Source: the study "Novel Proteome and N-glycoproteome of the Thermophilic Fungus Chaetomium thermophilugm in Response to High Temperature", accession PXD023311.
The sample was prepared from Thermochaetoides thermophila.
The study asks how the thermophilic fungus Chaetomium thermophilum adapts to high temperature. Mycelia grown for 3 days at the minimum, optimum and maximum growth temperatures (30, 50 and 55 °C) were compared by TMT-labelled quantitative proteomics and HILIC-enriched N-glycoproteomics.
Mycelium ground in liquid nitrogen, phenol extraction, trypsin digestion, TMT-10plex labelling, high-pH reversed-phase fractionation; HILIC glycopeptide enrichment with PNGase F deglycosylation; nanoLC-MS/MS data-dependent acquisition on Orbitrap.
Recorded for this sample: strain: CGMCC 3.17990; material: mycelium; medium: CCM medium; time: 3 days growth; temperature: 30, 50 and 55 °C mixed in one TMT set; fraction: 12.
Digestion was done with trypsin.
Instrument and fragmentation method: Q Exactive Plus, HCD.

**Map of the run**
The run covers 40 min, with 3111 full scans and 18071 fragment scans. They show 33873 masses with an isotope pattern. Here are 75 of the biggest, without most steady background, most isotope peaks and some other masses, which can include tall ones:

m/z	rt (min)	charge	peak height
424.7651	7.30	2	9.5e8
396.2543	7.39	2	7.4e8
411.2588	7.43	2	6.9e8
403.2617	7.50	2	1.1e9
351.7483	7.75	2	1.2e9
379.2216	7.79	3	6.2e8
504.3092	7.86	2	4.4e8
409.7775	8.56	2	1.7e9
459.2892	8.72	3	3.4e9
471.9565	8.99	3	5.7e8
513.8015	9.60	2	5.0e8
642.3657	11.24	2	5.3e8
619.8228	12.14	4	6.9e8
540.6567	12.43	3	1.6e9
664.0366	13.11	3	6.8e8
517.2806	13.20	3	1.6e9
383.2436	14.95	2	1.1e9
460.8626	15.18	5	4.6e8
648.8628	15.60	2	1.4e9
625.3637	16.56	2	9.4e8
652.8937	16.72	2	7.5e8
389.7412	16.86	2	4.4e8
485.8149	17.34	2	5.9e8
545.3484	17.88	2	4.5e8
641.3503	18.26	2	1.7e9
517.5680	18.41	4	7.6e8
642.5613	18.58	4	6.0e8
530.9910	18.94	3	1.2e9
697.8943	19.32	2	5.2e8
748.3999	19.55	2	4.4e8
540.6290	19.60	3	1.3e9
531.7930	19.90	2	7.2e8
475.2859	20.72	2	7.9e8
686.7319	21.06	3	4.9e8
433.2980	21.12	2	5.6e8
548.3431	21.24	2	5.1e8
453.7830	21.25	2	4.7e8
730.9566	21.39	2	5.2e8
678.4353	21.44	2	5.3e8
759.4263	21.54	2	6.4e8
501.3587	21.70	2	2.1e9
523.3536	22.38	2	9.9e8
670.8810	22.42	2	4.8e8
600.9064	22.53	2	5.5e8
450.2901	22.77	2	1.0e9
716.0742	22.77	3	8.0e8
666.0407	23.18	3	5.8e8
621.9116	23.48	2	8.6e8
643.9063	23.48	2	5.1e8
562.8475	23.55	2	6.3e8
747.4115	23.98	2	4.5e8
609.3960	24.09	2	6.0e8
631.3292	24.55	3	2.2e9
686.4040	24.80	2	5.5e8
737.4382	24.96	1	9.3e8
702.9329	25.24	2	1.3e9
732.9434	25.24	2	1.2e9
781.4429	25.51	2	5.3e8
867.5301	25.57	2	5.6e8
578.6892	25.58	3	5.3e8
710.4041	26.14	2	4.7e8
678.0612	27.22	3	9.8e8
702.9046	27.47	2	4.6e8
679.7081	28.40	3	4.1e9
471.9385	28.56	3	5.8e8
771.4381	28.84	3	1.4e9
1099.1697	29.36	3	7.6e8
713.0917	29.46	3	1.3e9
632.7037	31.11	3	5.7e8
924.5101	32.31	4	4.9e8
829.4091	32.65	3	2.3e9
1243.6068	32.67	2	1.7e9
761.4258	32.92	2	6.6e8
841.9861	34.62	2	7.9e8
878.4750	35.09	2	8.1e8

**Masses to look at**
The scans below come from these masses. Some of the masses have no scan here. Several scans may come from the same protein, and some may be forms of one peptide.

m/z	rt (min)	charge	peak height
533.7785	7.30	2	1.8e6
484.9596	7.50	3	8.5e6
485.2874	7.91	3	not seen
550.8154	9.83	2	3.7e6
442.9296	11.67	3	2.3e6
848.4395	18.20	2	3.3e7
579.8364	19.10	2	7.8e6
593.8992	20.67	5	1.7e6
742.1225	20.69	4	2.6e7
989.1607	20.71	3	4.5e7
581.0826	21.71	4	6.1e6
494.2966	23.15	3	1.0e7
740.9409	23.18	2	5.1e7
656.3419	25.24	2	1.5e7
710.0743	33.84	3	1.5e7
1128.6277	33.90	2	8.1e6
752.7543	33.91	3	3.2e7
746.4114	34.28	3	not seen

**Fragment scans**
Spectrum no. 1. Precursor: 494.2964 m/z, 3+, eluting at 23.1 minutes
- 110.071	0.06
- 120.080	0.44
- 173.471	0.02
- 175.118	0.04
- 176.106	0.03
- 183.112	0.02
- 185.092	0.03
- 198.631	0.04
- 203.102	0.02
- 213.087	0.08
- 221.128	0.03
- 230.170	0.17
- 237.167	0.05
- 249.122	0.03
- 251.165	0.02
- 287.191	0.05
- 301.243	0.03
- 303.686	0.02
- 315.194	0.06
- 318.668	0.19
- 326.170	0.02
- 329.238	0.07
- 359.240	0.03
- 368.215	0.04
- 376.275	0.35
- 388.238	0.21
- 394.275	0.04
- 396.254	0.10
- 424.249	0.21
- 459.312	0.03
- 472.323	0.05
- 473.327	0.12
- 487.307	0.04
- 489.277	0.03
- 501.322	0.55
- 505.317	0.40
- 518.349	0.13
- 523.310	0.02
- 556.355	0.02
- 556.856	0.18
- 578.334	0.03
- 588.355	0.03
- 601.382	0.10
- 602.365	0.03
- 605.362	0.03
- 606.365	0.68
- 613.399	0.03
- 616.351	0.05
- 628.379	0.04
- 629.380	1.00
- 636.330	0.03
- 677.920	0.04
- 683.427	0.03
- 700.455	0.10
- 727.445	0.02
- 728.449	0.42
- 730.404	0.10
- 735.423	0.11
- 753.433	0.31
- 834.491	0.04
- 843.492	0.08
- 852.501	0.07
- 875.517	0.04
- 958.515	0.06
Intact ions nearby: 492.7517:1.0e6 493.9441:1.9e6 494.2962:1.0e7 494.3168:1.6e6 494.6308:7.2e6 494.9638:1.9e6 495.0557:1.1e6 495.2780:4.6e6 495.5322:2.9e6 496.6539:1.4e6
Call: [+229.1629]-TGIQVFTEK[+229.1629]
P(correct): 0.98
From: Thiosulfate sulfurtransferase-like protein (CTHT_0048050, G0SAW7, Chaetomium thermophilum)
Annotated peaks: 629.380 b4; 606.365 y3; 501.322 b3; 120.080 imm(F); 728.449 b5; 505.317 y2; 376.275 y1; 753.433 y4; 388.238 b2; 230.170 intact tag; 473.327 a3; 735.423 y4-H2O; 601.382 a4; 700.455 a5; 852.501 y5; 487.307 y2-H2O; 368.215 y4-H2O²⁺; 834.491 y5-H2O; 875.517 b6; 221.128 internal-FT-CO; 588.355 y3-H2O; 249.122 internal-FT; 303.686 y3²⁺

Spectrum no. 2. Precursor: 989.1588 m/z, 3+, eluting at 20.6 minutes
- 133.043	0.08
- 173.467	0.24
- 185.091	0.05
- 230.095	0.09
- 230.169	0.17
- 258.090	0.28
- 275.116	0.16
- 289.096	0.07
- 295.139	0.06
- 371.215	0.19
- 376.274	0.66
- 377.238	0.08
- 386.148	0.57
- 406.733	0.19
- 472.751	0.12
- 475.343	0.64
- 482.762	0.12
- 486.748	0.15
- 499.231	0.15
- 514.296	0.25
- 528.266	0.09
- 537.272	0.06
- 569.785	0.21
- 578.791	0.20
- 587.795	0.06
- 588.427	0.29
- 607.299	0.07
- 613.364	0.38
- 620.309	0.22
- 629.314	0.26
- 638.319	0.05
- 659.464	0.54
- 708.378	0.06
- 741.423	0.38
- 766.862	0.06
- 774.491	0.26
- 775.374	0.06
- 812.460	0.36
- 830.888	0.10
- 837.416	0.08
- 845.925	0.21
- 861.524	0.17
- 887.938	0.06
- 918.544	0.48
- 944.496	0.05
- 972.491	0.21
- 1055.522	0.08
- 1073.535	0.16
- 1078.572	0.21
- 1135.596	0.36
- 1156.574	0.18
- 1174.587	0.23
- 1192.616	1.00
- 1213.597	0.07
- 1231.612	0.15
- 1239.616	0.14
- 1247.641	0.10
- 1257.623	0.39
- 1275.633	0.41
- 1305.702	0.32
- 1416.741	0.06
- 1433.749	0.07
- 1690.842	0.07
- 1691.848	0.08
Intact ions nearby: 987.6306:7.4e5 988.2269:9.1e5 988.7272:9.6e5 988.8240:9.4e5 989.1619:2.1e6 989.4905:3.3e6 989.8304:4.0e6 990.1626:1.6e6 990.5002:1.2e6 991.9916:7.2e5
Call: [+229.1629]-FHVQAC[+57.0215]TTTPC[+57.0215]QLGGC[+57.0215]GSDAIVK[+229.1629]
P(correct): 0.99
From: Uncharacterized protein (CTHT_0052320, G0SDM6, Chaetomium thermophilum)
Annotated peaks: 1192.616 y10; 376.274 y1; 475.343 y2; 386.148 internal-PC[+57.0215]Q; 659.464 y4; 918.544 y7; 1275.633 b9; 1257.623 b9-H2O; 613.364 b3; 741.423 b4; 812.460 b5; 1135.596 y9; 1305.702 y11; 588.427 y3; 258.090 internal-PC[+57.0215]; 774.491 y5; 629.314 b9-H2O²⁺; 514.296 b2; 1174.587 b8; 845.925 y14²⁺; 972.491 b6; 1078.572 y8; 578.791 b8-H2O²⁺; 371.215 b4²⁺; 406.733 b5²⁺; 1156.574 b8-H2O; 861.524 y6; 230.169 intact tag; 1073.535 b7; 486.748 b6²⁺; 499.231 internal-PC[+57.0215]QL; 830.888 b12²⁺; 1247.641 a9; 230.095 internal-PC[+57.0215]-CO; 528.266 b7-H2O²⁺; 1691.848 y14+i; 837.416 y14-NH3²⁺; 377.238 b1; 133.043 imm(C(cam)); 1055.522 b7-H2O; 1690.842 y14; 289.096 internal-C[+57.0215]Q; 1433.749 y12; 1416.741 y12-NH3; 887.938 y15-NH3²⁺; 587.795 b8²⁺; 537.272 b7²⁺; 766.862 b11²⁺; 708.378 y12-H2O²⁺; 638.319 b9²⁺; 944.496 a6

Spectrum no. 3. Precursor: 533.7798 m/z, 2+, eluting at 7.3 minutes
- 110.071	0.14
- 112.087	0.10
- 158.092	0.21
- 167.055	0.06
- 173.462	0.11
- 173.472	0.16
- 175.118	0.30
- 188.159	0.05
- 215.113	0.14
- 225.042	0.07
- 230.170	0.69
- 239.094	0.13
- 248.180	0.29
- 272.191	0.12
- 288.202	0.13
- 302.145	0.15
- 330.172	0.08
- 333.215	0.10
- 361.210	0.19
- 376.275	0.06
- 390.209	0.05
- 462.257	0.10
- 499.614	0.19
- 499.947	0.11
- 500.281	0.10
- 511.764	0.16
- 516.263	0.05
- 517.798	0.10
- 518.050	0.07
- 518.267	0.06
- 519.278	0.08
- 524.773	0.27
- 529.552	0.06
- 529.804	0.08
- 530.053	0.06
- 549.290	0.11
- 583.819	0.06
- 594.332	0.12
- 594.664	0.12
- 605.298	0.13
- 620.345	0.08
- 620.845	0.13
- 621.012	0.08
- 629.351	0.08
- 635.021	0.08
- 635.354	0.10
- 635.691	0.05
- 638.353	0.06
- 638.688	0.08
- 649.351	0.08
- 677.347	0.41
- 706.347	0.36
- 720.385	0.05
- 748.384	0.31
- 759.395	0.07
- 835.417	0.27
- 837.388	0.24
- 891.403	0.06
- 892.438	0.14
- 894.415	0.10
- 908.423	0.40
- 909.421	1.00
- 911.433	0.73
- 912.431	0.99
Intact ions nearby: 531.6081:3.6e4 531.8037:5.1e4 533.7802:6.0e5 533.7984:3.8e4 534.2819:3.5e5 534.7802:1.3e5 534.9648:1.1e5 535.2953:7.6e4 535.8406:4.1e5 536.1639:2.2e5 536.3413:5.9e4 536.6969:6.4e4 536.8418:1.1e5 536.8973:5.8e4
Call: [+229.1629]-MTSQASGR
P(correct): 0.99
From: Mediator of RNA polymerase II transcription subunit 11 (MED11, G0SH09, Chaetomium thermophilum)
Annotated peaks: 230.170 intact tag; 677.347 b4; 706.347 y7; 748.384 b5; 175.118 y1; 524.773 prec-H2O²⁺; 835.417 b6; 158.092 y1-NH3; 361.210 b1; 302.145 y3-NH3; 892.438 b7; 215.113 y2-NH3; 605.298 y6; 549.290 b3; 462.257 b2; 112.087 imm(R-NH3); 333.215 a1; 649.351 a4; 518.267 y5; 390.209 y4; 720.385 a5

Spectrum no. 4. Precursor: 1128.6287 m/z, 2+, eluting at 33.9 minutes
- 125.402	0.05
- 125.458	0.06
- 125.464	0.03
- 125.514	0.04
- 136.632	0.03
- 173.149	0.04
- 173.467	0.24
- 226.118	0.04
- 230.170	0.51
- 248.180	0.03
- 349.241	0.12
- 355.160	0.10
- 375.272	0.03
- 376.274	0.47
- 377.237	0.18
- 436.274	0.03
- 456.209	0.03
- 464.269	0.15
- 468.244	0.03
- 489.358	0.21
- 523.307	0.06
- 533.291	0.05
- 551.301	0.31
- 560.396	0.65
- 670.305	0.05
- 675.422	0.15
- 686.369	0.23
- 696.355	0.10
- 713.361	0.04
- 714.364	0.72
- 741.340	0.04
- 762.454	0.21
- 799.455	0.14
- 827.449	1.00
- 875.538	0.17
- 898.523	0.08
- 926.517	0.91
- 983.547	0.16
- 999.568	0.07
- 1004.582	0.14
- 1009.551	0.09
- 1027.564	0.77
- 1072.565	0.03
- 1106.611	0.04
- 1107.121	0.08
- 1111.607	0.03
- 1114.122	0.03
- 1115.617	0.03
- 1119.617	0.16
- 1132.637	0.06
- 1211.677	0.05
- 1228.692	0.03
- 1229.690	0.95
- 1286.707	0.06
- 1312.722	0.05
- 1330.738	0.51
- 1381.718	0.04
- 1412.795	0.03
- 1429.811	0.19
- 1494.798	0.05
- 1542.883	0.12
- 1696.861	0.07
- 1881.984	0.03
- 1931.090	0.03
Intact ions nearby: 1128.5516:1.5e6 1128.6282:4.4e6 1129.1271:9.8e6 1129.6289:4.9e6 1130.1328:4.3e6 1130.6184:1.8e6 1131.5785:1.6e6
Call: [+229.1629]-FSSYLVTPQELSDALK[+229.1629]
P(correct): 0.99
From: Thiosulfate sulfurtransferase-like protein (CTHT_0048050, G0SAW7, Chaetomium thermophilum)
Annotated peaks: 827.449 b5; 1229.690 y9; 926.517 b6; 1027.564 b7; 714.364 b4; 560.396 y3; 1330.738 y10; 230.170 intact tag; 376.274 y1; 551.301 b3; 686.369 a4; 762.454 y5; 489.358 y2; 1429.811 y11; 377.237 b1; 875.538 y6; 1119.617 prec-H2O²⁺; 464.269 b2; 675.422 y4; 799.455 a5; 1004.582 y7; 349.241 a1; 1542.883 y12; 355.160 internal-PQE; 696.355 b4-H2O; 1009.551 b7-H2O; 898.523 a6; 999.568 a7; 1696.861 b13; 523.307 a3; 1132.637 y8; 1211.677 y9-H2O; 670.305 internal-PQELSD; 1312.722 y10-H2O; 533.291 b3-H2O; 1494.798 b11; 1106.611 b8-H2O; 1381.718 b10; 226.118 internal-PQ; 468.244 internal-PQEL; 456.209 internal-TPQE; 436.274 a2; 1115.617 y8-NH3

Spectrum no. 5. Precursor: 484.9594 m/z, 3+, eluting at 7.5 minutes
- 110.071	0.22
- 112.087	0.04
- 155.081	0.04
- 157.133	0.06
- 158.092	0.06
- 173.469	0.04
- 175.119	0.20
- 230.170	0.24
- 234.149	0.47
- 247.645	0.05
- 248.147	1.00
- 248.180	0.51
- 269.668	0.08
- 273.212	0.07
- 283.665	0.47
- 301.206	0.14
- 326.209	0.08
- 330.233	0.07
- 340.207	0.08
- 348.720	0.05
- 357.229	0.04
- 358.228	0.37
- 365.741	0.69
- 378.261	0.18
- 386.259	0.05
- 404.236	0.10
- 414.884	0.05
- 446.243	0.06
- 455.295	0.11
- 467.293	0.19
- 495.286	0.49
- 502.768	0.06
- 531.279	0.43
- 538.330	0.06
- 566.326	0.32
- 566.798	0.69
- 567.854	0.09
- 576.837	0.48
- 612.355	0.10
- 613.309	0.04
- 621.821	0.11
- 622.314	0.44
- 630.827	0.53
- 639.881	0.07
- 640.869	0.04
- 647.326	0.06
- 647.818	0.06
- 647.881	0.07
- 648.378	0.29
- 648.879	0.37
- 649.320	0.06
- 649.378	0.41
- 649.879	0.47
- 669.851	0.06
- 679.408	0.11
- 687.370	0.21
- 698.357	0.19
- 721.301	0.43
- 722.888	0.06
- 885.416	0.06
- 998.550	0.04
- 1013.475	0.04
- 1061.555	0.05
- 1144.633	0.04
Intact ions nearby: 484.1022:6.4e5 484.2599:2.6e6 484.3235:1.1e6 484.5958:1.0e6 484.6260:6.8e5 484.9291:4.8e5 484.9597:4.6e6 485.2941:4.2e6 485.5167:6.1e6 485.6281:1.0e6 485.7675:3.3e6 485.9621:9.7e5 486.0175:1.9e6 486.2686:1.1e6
Call: [+229.1629]-APK[+229.1629]PGPQSGR
P(correct): 0.90
From: Uncharacterized protein (CTHT_0052320, G0SDM6, Chaetomium thermophilum)
Annotated peaks: 576.837 y9²⁺; 230.170 intact tag; 175.119 y1; 698.357 y7; 378.261 b3²⁺; 301.206 b1; 455.295 b5²⁺; 567.854 b7²⁺; 273.212 a1; 639.881 b9²⁺; 158.092 y1-NH3; 112.087 imm(R-NH3)

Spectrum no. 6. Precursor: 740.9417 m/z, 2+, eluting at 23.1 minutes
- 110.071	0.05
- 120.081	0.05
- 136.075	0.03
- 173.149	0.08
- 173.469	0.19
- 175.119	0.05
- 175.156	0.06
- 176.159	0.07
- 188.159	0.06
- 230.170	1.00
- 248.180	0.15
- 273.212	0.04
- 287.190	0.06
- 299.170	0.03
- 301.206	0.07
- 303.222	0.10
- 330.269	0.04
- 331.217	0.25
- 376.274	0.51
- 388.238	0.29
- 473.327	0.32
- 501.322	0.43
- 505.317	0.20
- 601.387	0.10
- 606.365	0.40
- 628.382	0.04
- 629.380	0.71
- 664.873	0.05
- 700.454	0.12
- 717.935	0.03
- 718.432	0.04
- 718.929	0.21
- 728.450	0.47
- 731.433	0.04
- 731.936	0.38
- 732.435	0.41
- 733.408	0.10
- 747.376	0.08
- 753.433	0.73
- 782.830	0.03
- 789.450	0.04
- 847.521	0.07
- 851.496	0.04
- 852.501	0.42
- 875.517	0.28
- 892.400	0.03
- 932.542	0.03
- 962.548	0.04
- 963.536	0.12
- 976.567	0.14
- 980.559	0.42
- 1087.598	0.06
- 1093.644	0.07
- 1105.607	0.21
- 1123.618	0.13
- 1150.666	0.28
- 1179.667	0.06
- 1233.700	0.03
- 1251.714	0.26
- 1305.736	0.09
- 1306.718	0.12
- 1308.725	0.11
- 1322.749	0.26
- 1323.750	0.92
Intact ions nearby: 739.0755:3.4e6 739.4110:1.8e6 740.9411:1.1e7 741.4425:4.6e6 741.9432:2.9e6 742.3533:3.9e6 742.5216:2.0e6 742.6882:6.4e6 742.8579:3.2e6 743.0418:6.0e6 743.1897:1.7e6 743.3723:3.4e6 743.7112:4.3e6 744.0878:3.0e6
Same neutral mass as scan 1, at another charge and at about the same time. Recurring here: that scan's b4, b5, b6, y1, y2, y3, y4 and y5.
Call: [+229.1629]-TGIQVFTEK[+229.1629]
P(correct): 0.99
From: Thiosulfate sulfurtransferase-like protein (CTHT_0048050, G0SAW7, Chaetomium thermophilum)
Annotated peaks: 230.170 intact tag; 753.433 y4; 629.380 b4; 376.274 y1; 728.450 b5; 501.322 b3; 980.559 y6; 852.501 y5; 732.435 prec-H2O²⁺+i; 606.365 y3; 731.936 prec-H2O²⁺; 473.327 a3; 388.238 b2; 1150.666 y8; 875.517 b6; 331.217 b1; 1105.607 b8; 505.317 y2; 976.567 b7; 963.536 y6-NH3; 700.454 a5; 303.222 a1; 601.387 a4; 1093.644 y7; 847.521 a6; 1087.598 b8-H2O; 120.081 imm(F); 962.548 y6-H2O; 299.170 internal-GIQ

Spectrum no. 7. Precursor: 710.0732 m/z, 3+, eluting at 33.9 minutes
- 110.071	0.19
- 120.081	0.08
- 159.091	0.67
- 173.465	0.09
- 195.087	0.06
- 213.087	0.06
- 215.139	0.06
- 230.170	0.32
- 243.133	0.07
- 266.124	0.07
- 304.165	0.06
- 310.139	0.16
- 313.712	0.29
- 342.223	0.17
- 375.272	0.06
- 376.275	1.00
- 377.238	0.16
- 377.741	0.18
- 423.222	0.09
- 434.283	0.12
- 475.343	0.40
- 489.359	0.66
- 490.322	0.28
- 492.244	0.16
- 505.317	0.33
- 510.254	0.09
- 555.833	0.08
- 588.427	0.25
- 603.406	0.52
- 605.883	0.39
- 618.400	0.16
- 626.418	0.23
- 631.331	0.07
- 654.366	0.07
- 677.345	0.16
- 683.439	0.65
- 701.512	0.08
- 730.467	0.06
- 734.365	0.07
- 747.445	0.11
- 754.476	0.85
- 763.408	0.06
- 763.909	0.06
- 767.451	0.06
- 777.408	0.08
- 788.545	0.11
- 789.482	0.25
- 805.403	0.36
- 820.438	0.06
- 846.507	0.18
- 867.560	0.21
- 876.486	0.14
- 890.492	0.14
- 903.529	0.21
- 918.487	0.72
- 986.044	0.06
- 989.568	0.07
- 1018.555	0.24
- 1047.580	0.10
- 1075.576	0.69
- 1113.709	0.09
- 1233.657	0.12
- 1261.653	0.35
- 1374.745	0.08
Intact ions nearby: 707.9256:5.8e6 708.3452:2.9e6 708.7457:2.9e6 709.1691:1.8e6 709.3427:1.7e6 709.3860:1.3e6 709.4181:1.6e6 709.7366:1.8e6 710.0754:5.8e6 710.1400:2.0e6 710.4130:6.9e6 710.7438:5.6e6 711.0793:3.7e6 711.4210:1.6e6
Call: [+229.1629]-FLIWGGN[+0.9840]GWIAGHLK[+229.1629]
P(correct): 0.99
From: RmlD-like substrate binding domain-containing protein (CTHT_0047820, G0SAU5, Chaetomium thermophilum)
Annotated peaks: 376.275 y1; 754.476 y5; 1075.576 b8; 159.091 imm(W); 489.359 y2; 683.439 y4; 603.406 b3; 1261.653 b9; 230.170 intact tag; 313.712 y3²⁺; 490.322 b2; 789.482 b4; 1018.555 b7; 626.418 y3; 903.529 b6; 867.560 y6; 110.071 imm(H); 846.507 b5; 377.741 y5²⁺; 342.223 y4²⁺; 377.238 b1; 876.486 y14²⁺; 434.283 y6²⁺; 1233.657 a9; 1047.580 a8; 1374.745 b10; 555.833 y8²⁺; 120.081 imm(F); 266.124 internal-AGH; 195.087 internal-GH; 763.909 y12²⁺+i; 763.408 y12²⁺; 820.438 b13²⁺

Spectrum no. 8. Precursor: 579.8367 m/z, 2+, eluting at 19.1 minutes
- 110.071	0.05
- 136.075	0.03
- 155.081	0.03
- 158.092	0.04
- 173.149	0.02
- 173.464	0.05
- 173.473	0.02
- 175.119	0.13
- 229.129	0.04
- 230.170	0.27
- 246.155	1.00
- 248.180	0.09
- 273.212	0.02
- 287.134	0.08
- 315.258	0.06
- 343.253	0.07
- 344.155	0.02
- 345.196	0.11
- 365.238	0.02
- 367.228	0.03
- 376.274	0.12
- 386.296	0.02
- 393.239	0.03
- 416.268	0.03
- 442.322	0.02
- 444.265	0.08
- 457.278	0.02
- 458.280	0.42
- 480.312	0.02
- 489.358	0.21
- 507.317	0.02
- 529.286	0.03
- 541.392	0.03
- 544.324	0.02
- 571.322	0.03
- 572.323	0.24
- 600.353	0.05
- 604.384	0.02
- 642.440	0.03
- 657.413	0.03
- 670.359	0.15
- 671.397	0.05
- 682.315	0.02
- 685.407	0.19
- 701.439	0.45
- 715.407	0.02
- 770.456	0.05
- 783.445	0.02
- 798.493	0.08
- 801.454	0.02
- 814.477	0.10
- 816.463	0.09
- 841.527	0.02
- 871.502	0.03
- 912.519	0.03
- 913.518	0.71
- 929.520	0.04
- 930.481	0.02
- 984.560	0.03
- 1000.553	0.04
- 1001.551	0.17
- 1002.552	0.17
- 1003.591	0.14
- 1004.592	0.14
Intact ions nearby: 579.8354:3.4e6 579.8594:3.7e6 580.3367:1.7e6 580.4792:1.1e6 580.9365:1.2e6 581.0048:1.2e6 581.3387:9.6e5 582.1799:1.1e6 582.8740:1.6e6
Call: [+229.1629]-DVQILDAR
P(correct): 0.99
From: Thiosulfate sulfurtransferase-like protein (CTHT_0048050, G0SAW7, Chaetomium thermophilum)
Annotated peaks: 246.155 y2; 913.518 b6; 230.170 intact tag; 572.323 b3; 685.407 b4; 175.119 y1; 345.196 b1; 814.477 y7; 444.265 b2; 798.493 b5; 229.129 y2-NH3; 158.092 y1-NH3; 984.560 b7; 657.413 a4; 416.268 a2; 571.322 prec-NH3²⁺; 344.155 y3-NH3; 715.407 y6; 544.324 a3

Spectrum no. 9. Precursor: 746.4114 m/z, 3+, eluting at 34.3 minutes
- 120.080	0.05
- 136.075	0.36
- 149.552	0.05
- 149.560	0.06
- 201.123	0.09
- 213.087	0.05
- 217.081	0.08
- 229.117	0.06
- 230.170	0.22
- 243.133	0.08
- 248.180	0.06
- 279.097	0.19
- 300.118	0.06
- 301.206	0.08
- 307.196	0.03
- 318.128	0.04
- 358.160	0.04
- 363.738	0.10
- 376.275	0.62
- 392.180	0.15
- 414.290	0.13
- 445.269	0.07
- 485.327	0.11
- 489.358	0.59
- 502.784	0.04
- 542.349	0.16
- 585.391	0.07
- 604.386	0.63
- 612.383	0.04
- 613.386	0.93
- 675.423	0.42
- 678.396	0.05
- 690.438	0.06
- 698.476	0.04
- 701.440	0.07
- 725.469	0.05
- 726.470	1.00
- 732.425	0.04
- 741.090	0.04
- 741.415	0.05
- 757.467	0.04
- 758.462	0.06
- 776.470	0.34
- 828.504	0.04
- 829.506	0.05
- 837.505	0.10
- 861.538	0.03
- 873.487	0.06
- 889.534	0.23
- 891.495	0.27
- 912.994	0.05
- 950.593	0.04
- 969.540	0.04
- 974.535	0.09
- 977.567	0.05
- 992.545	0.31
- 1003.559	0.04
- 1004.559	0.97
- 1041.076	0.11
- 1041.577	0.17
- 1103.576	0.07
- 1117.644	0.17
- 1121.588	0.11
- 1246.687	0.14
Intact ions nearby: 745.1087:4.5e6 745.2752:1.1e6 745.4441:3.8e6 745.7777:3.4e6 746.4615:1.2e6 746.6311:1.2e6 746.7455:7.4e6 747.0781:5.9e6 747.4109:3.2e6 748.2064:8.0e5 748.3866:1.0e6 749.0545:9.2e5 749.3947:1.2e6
Call: [+229.1629]-AIAGALYDLETNTADLK[+229.1629]
P(correct): 0.90
From: 40S ribosomal protein S7 (CTHT_0021240, G0S8C4, Chaetomium thermophilum)
Annotated peaks: 726.470 b6; 1004.559 b8; 613.386 b5; 604.386 y3; 376.275 y1; 489.358 y2; 675.423 y4; 136.075 imm(Y); 776.470 y5; 889.534 b7; 230.170 intact tag; 279.097 internal-YD; 1117.644 b9; 542.349 b4; 392.180 internal-LYD; 1246.687 b10; 414.290 b2; 485.327 b3; 201.123 internal-DL-CO; 974.535 y7-NH3; 243.133 internal-LE; 301.206 b1; 1103.576 y8-NH3; 585.391 a5; 229.117 internal-DL; 873.487 y6-NH3; 758.462 y5-H2O; 698.476 a6; 358.160 internal-DLE; 861.538 a7

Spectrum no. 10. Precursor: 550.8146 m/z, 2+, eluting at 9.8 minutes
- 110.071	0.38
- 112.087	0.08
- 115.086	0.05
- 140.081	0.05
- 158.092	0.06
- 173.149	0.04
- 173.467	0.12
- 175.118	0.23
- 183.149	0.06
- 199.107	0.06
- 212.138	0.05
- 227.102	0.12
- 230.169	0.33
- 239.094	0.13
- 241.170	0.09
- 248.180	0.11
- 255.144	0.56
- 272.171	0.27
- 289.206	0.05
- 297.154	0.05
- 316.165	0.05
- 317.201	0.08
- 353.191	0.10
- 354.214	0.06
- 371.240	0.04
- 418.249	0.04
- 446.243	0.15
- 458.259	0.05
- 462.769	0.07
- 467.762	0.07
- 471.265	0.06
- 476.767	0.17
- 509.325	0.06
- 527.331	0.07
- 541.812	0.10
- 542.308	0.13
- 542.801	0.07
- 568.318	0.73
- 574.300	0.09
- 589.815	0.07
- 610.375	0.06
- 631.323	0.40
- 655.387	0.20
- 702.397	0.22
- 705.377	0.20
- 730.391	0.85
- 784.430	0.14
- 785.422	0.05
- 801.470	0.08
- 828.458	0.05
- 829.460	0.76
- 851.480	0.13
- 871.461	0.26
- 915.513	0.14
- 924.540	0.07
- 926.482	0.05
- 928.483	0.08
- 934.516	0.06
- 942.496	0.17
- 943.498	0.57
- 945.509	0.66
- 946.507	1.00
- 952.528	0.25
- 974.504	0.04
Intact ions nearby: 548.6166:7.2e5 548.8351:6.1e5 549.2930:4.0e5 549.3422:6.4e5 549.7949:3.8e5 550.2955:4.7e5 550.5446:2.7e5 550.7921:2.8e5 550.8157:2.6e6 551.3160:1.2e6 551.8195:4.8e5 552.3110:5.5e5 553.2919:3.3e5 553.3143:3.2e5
Call: [+229.1629]-SEQGVVPR
P(correct): 0.99
From: SH3 domain-containing protein (CTHT_0036190, G0S7A8, Chaetomium thermophilum)
Annotated peaks: 730.391 b5; 829.460 b6; 255.144 y2-NH3; 631.323 b4; 230.169 intact tag; 272.171 y2; 175.118 y1; 702.397 a5; 655.387 y6; 446.243 b2; 784.430 y7; 541.812 prec-H2O²⁺; 574.300 b3; 317.201 b1; 801.470 a6; 112.087 imm(R-NH3); 527.331 y5; 354.214 y3-NH3; 158.092 y1-NH3; 289.206 a1; 371.240 y3; 418.249 a2

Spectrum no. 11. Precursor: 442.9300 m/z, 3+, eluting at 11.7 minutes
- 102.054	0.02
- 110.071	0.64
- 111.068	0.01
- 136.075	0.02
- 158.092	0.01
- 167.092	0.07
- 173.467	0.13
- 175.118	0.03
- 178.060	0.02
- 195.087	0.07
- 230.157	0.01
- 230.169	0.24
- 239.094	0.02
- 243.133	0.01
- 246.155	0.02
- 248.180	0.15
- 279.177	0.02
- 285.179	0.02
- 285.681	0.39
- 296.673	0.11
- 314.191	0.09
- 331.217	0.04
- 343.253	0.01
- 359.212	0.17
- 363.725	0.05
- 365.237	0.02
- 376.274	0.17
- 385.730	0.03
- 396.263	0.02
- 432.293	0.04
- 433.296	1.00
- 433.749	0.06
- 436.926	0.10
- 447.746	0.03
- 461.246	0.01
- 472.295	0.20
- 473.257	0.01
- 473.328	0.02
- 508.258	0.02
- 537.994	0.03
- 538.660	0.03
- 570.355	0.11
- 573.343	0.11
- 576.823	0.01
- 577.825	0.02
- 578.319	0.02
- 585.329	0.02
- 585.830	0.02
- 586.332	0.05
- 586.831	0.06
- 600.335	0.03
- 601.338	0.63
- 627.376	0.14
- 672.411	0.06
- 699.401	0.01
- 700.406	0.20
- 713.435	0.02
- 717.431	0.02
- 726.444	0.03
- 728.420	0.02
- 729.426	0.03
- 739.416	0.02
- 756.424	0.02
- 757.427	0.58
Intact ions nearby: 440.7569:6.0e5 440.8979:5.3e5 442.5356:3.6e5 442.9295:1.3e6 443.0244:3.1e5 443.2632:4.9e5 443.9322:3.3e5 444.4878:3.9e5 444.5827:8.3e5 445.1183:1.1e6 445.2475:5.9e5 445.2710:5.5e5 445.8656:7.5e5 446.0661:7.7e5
Call: [+229.1629]-EIEVGHGK[+229.1629]
P(correct): 0.99
From: 40S ribosomal protein S7 (CTHT_0021240, G0S8C4, Chaetomium thermophilum)
Annotated peaks: 433.296 y2; 110.071 imm(H); 601.338 b3; 757.427 b5; 285.681 y3²⁺; 230.169 intact tag; 472.295 b2; 700.406 b4; 359.212 b1; 376.274 y1; 627.376 y4; 570.355 y3; 573.343 a3; 436.926 prec-H2O³⁺; 314.191 y4²⁺; 195.087 internal-GH; 167.092 internal-GH-CO; 672.411 a4; 363.725 y5²⁺; 331.217 a1; 447.746 b6²⁺; 726.444 y5; 102.054 imm(E); 739.416 b5-H2O; 243.133 internal-IE

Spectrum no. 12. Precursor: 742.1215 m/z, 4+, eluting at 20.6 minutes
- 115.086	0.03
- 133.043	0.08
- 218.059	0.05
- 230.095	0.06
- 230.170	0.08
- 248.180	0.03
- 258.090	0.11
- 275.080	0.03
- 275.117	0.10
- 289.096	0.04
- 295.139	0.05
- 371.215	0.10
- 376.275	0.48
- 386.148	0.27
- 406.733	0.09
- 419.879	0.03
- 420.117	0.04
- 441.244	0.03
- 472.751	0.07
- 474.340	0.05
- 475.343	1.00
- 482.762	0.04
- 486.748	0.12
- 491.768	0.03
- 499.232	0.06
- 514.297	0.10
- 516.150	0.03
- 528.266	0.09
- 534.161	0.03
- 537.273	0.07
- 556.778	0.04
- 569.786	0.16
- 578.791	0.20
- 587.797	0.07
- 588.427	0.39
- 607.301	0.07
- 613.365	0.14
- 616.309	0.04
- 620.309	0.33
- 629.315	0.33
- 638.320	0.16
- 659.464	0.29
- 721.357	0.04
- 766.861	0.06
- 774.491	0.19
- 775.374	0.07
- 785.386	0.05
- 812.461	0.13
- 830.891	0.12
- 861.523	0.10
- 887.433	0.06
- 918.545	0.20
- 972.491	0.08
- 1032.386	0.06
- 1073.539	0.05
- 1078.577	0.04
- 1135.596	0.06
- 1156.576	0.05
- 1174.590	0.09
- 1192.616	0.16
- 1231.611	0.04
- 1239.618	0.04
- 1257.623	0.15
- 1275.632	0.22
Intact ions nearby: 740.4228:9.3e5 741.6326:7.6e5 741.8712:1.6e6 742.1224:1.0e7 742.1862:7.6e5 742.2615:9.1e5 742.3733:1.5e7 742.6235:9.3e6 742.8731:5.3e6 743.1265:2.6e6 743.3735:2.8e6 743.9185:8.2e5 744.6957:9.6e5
Same neutral mass as scan 2, in a different charge state and at about the same time. Shared peaks include that scan's y3, y4, y5, y6, y7, y8, y9 and y10.
Call: [+229.1629]-FHVQAC[+57.0215]TTTPC[+57.0215]QLGGC[+57.0215]GSDAIVK[+229.1629]
P(correct): 0.99
From: Uncharacterized protein (CTHT_0052320, G0SDM6, Chaetomium thermophilum)
Annotated peaks: 475.343 y2; 376.275 y1; 588.427 y3; 629.315 b9-H2O²⁺; 659.464 y4; 386.148 internal-PC[+57.0215]Q; 1275.632 b9; 918.545 y7; 578.791 b8-H2O²⁺; 774.491 y5; 638.320 b9²⁺; 1192.616 y10; 1257.623 b9-H2O; 613.365 b3; 812.461 b5; 830.891 b12²⁺; 486.748 b6²⁺; 258.090 internal-PC[+57.0215]; 371.215 b4²⁺; 514.297 b2; 861.523 y6; 528.266 b7-H2O²⁺; 406.733 b5²⁺; 1174.590 b8; 133.043 imm(C(cam)); 230.170 intact tag; 972.491 b6; 537.273 b7²⁺; 587.797 b8²⁺; 766.861 b11²⁺; 230.095 internal-PC[+57.0215]-CO; 499.232 internal-PC[+57.0215]QL; 1135.596 y9; 887.433 b13²⁺; 1073.539 b7; 218.059 internal-GC[+57.0215]; 1156.576 b8-H2O; 420.117 internal-C[+57.0215]GSD; 1078.577 y8; 289.096 internal-C[+57.0215]Q; 275.080 internal-GGC[+57.0215]

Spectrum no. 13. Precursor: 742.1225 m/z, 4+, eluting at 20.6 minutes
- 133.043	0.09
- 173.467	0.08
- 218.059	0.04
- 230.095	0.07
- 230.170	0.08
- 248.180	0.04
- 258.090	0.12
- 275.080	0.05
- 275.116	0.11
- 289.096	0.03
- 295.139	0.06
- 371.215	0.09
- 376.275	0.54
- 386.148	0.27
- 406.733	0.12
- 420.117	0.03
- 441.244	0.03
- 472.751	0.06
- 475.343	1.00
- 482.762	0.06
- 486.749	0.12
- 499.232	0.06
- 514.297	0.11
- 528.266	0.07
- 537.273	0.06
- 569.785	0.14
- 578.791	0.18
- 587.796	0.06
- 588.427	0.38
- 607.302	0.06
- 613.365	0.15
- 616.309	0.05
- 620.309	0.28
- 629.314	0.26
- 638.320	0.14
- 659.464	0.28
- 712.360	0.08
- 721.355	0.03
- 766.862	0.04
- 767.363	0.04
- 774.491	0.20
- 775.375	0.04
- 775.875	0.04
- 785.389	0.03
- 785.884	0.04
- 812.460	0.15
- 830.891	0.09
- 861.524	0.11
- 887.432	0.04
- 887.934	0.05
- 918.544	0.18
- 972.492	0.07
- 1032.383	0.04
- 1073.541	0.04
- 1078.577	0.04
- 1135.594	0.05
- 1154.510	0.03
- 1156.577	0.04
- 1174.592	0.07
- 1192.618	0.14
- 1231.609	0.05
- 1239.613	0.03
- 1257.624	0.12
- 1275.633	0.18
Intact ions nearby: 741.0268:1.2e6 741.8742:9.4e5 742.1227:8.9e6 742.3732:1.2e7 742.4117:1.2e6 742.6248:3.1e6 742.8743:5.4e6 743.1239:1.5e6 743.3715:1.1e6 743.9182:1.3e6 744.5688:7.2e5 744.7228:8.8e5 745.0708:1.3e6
The same precursor as scan 12 and at about the same time. The peaks in common include scan 12's y3, y4, y5, y6, y7, y8, y9 and y10.
Call: [+229.1629]-FHVQAC[+57.0215]TTTPC[+57.0215]QLGGC[+57.0215]GSDAIVK[+229.1629]
P(correct): 0.99
From: Uncharacterized protein (CTHT_0052320, G0SDM6, Chaetomium thermophilum)
Annotated peaks: 475.343 y2; 376.275 y1; 588.427 y3; 659.464 y4; 386.148 internal-PC[+57.0215]Q; 629.314 b9-H2O²⁺; 774.491 y5; 918.544 y7; 578.791 b8-H2O²⁺; 1275.633 b9; 613.365 b3; 812.460 b5; 638.320 b9²⁺; 1192.618 y10; 1257.624 b9-H2O; 406.733 b5²⁺; 258.090 internal-PC[+57.0215]; 486.749 b6²⁺; 514.297 b2; 861.524 y6; 371.215 b4²⁺; 133.043 imm(C(cam)); 830.891 b12²⁺; 230.170 intact tag; 1174.592 b8; 972.492 b6; 528.266 b7-H2O²⁺; 230.095 internal-PC[+57.0215]-CO; 587.796 b8²⁺; 499.232 internal-PC[+57.0215]QL; 537.273 b7²⁺; 887.934 y15-NH3²⁺; 1135.594 y9; 275.080 internal-GGC[+57.0215]; 1078.577 y8; 1073.541 b7; 887.432 b13²⁺; 218.059 internal-GC[+57.0215]; 767.363 b11²⁺+i; 766.862 b11²⁺; 1156.577 b8-H2O; 420.117 internal-C[+57.0215]GSD; 289.096 internal-C[+57.0215]Q

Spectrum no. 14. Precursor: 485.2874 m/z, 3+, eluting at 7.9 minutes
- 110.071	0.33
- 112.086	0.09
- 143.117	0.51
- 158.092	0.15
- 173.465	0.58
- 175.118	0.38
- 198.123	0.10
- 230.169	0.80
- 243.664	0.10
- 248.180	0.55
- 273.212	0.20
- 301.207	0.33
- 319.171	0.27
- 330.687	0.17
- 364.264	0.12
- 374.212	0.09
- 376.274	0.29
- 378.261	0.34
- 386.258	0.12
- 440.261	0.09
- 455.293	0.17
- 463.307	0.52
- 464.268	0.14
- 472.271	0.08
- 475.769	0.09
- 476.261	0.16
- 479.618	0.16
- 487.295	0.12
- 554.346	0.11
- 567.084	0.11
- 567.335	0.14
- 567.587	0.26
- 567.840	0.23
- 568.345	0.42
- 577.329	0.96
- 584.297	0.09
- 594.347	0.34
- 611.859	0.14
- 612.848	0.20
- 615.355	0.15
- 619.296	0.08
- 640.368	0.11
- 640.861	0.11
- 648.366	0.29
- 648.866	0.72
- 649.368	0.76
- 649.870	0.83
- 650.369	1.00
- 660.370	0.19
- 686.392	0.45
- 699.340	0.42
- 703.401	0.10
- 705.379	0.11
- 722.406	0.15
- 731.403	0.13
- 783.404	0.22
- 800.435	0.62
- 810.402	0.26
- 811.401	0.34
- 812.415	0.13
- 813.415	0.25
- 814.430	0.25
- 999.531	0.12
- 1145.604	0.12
Compared with scan 5, the neutral mass is about 0.98 Da heavier. Recurring here: scan 5's b1, b3²⁺, b5²⁺ and y1. Moved by the same mass, divided by the ion's charge: that scan's b7²⁺ to 568.345, b9²⁺ to 640.368, y7 to 699.340, y9²⁺ to 577.329.
Call: [+229.1629]-APK[+229.1629]PGPQ[+0.9840]SGR
P(correct): 0.95
From: Uncharacterized protein (CTHT_0052320, G0SDM6, Chaetomium thermophilum)
Annotated peaks: 577.329 y9²⁺; 230.169 intact tag; 699.340 y7; 568.345 b7²⁺; 175.118 y1; 378.261 b3²⁺; 301.207 b1; 319.171 y3; 273.212 a1; 455.293 b5²⁺; 158.092 y1-NH3; 611.859 b8²⁺; 640.368 b9²⁺; 112.086 imm(R-NH3)

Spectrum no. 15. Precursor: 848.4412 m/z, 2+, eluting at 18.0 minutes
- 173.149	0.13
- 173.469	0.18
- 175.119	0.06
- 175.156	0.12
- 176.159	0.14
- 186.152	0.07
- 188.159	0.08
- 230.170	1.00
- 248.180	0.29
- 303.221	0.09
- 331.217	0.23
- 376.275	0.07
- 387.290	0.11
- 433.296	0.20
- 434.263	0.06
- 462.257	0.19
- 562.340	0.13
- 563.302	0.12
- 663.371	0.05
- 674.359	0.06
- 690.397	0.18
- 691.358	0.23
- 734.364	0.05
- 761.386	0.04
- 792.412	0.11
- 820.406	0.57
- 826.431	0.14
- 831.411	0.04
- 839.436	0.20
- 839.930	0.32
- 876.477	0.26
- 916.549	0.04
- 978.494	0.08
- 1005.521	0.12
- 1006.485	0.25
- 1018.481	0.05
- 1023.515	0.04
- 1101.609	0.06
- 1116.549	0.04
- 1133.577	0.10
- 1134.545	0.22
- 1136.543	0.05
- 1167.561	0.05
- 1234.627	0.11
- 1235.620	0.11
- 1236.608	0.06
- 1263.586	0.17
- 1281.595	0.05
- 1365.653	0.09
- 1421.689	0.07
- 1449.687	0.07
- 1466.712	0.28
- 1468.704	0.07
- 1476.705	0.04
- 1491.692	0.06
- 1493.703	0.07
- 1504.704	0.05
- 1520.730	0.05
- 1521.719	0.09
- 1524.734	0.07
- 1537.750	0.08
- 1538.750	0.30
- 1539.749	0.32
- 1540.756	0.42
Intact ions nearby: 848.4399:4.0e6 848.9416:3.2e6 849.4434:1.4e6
Call: [+229.1629]-TMTQEWQE[+57.0215]K[+229.1629]
P(correct): 0.90
From: Cytochrome c oxidase polypeptide V (CTHT_0001220, G0RZ05, Chaetomium thermophilum)
Annotated peaks: 230.170 intact tag; 820.406 b5; 839.930 prec-NH3²⁺; 876.477 y4; 1006.485 b6; 691.358 b4; 331.217 b1; 1134.545 b7; 839.436 prec-H2O²⁺; 462.257 b2; 690.397 y3; 562.340 y2; 1005.521 y5; 563.302 b3; 1235.620 y7+i; 792.412 a5; 1234.627 y7; 1133.577 y6; 1365.653 y8; 303.221 a1; 978.494 a6; 376.275 y1; 434.263 a2; 663.371 a4

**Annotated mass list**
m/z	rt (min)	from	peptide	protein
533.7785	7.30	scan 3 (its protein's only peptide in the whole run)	[+229.1629]-MTSQASGR	MED11 (rests on one peptide)
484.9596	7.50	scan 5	[+229.1629]-APK[+229.1629]PGPQSGR	Uncharacterized protein (G0SDM6)
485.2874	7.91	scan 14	[+229.1629]-APK[+229.1629]PGPQ[+0.9840]SGR	Uncharacterized protein (G0SDM6)
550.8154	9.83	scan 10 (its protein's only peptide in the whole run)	[+229.1629]-SEQGVVPR	SH3 domain-containing protein (G0S7A8) (rests on one peptide)
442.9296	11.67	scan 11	[+229.1629]-EIEVGHGK[+229.1629]	40S ribosomal protein S7 (G0S8C4)
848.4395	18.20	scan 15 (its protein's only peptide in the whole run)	[+229.1629]-TMTQEWQE[+57.0215]K[+229.1629]	Cytochrome c oxidase polypeptide V (G0RZ05) (rests on one peptide)
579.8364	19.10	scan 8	[+229.1629]-DVQILDAR	Thiosulfate sulfurtransferase-like protein (G0SAW7)
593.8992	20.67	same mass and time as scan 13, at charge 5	[+229.1629]-FHVQAC[+57.0215]TTTPC[+57.0215]QLGGC[+57.0215]GSDAIVK[+229.1629]	Uncharacterized protein (G0SDM6)
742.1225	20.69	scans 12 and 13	[+229.1629]-FHVQAC[+57.0215]TTTPC[+57.0215]QLGGC[+57.0215]GSDAIVK[+229.1629]	Uncharacterized protein (G0SDM6)
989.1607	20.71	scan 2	[+229.1629]-FHVQAC[+57.0215]TTTPC[+57.0215]QLGGC[+57.0215]GSDAIVK[+229.1629]	Uncharacterized protein (G0SDM6)
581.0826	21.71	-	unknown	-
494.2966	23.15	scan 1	[+229.1629]-TGIQVFTEK[+229.1629]	Thiosulfate sulfurtransferase-like protein (G0SAW7)
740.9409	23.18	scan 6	[+229.1629]-TGIQVFTEK[+229.1629]	Thiosulfate sulfurtransferase-like protein (G0SAW7)
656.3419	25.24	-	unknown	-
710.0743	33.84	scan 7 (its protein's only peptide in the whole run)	[+229.1629]-FLIWGGN[+0.9840]GWIAGHLK[+229.1629]	RmlD-like substrate binding domain-containing protein (G0SAU5) (rests on one peptide)
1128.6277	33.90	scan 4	[+229.1629]-FSSYLVTPQELSDALK[+229.1629]	Thiosulfate sulfurtransferase-like protein (G0SAW7)
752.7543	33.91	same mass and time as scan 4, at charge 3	[+229.1629]-FSSYLVTPQELSDALK[+229.1629]	Thiosulfate sulfurtransferase-like protein (G0SAW7)
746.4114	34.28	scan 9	[+229.1629]-AIAGALYDLETNTADLK[+229.1629]	40S ribosomal protein S7 (G0S8C4)

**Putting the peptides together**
- Scans 1, 4, 6 and 8: 3 peptides of Thiosulfate sulfurtransferase-like protein (CTHT_0048050, G0SAW7, Chaetomium thermophilum). These scans cover residues 45-60, 90-98 and 229-236 of its 350 residues.
- Scans 2, 5, 12, 13 and 14: 2 peptides of Uncharacterized protein (CTHT_0052320, G0SDM6, Chaetomium thermophilum). These scans cover residues 193-215 and 283-292 of its 318 residues.
- Scans 9 and 11: 2 peptides of 40S ribosomal protein S7 (CTHT_0021240, G0S8C4, Chaetomium thermophilum). These scans cover residues 25-41 and 54-61 of its 203 residues.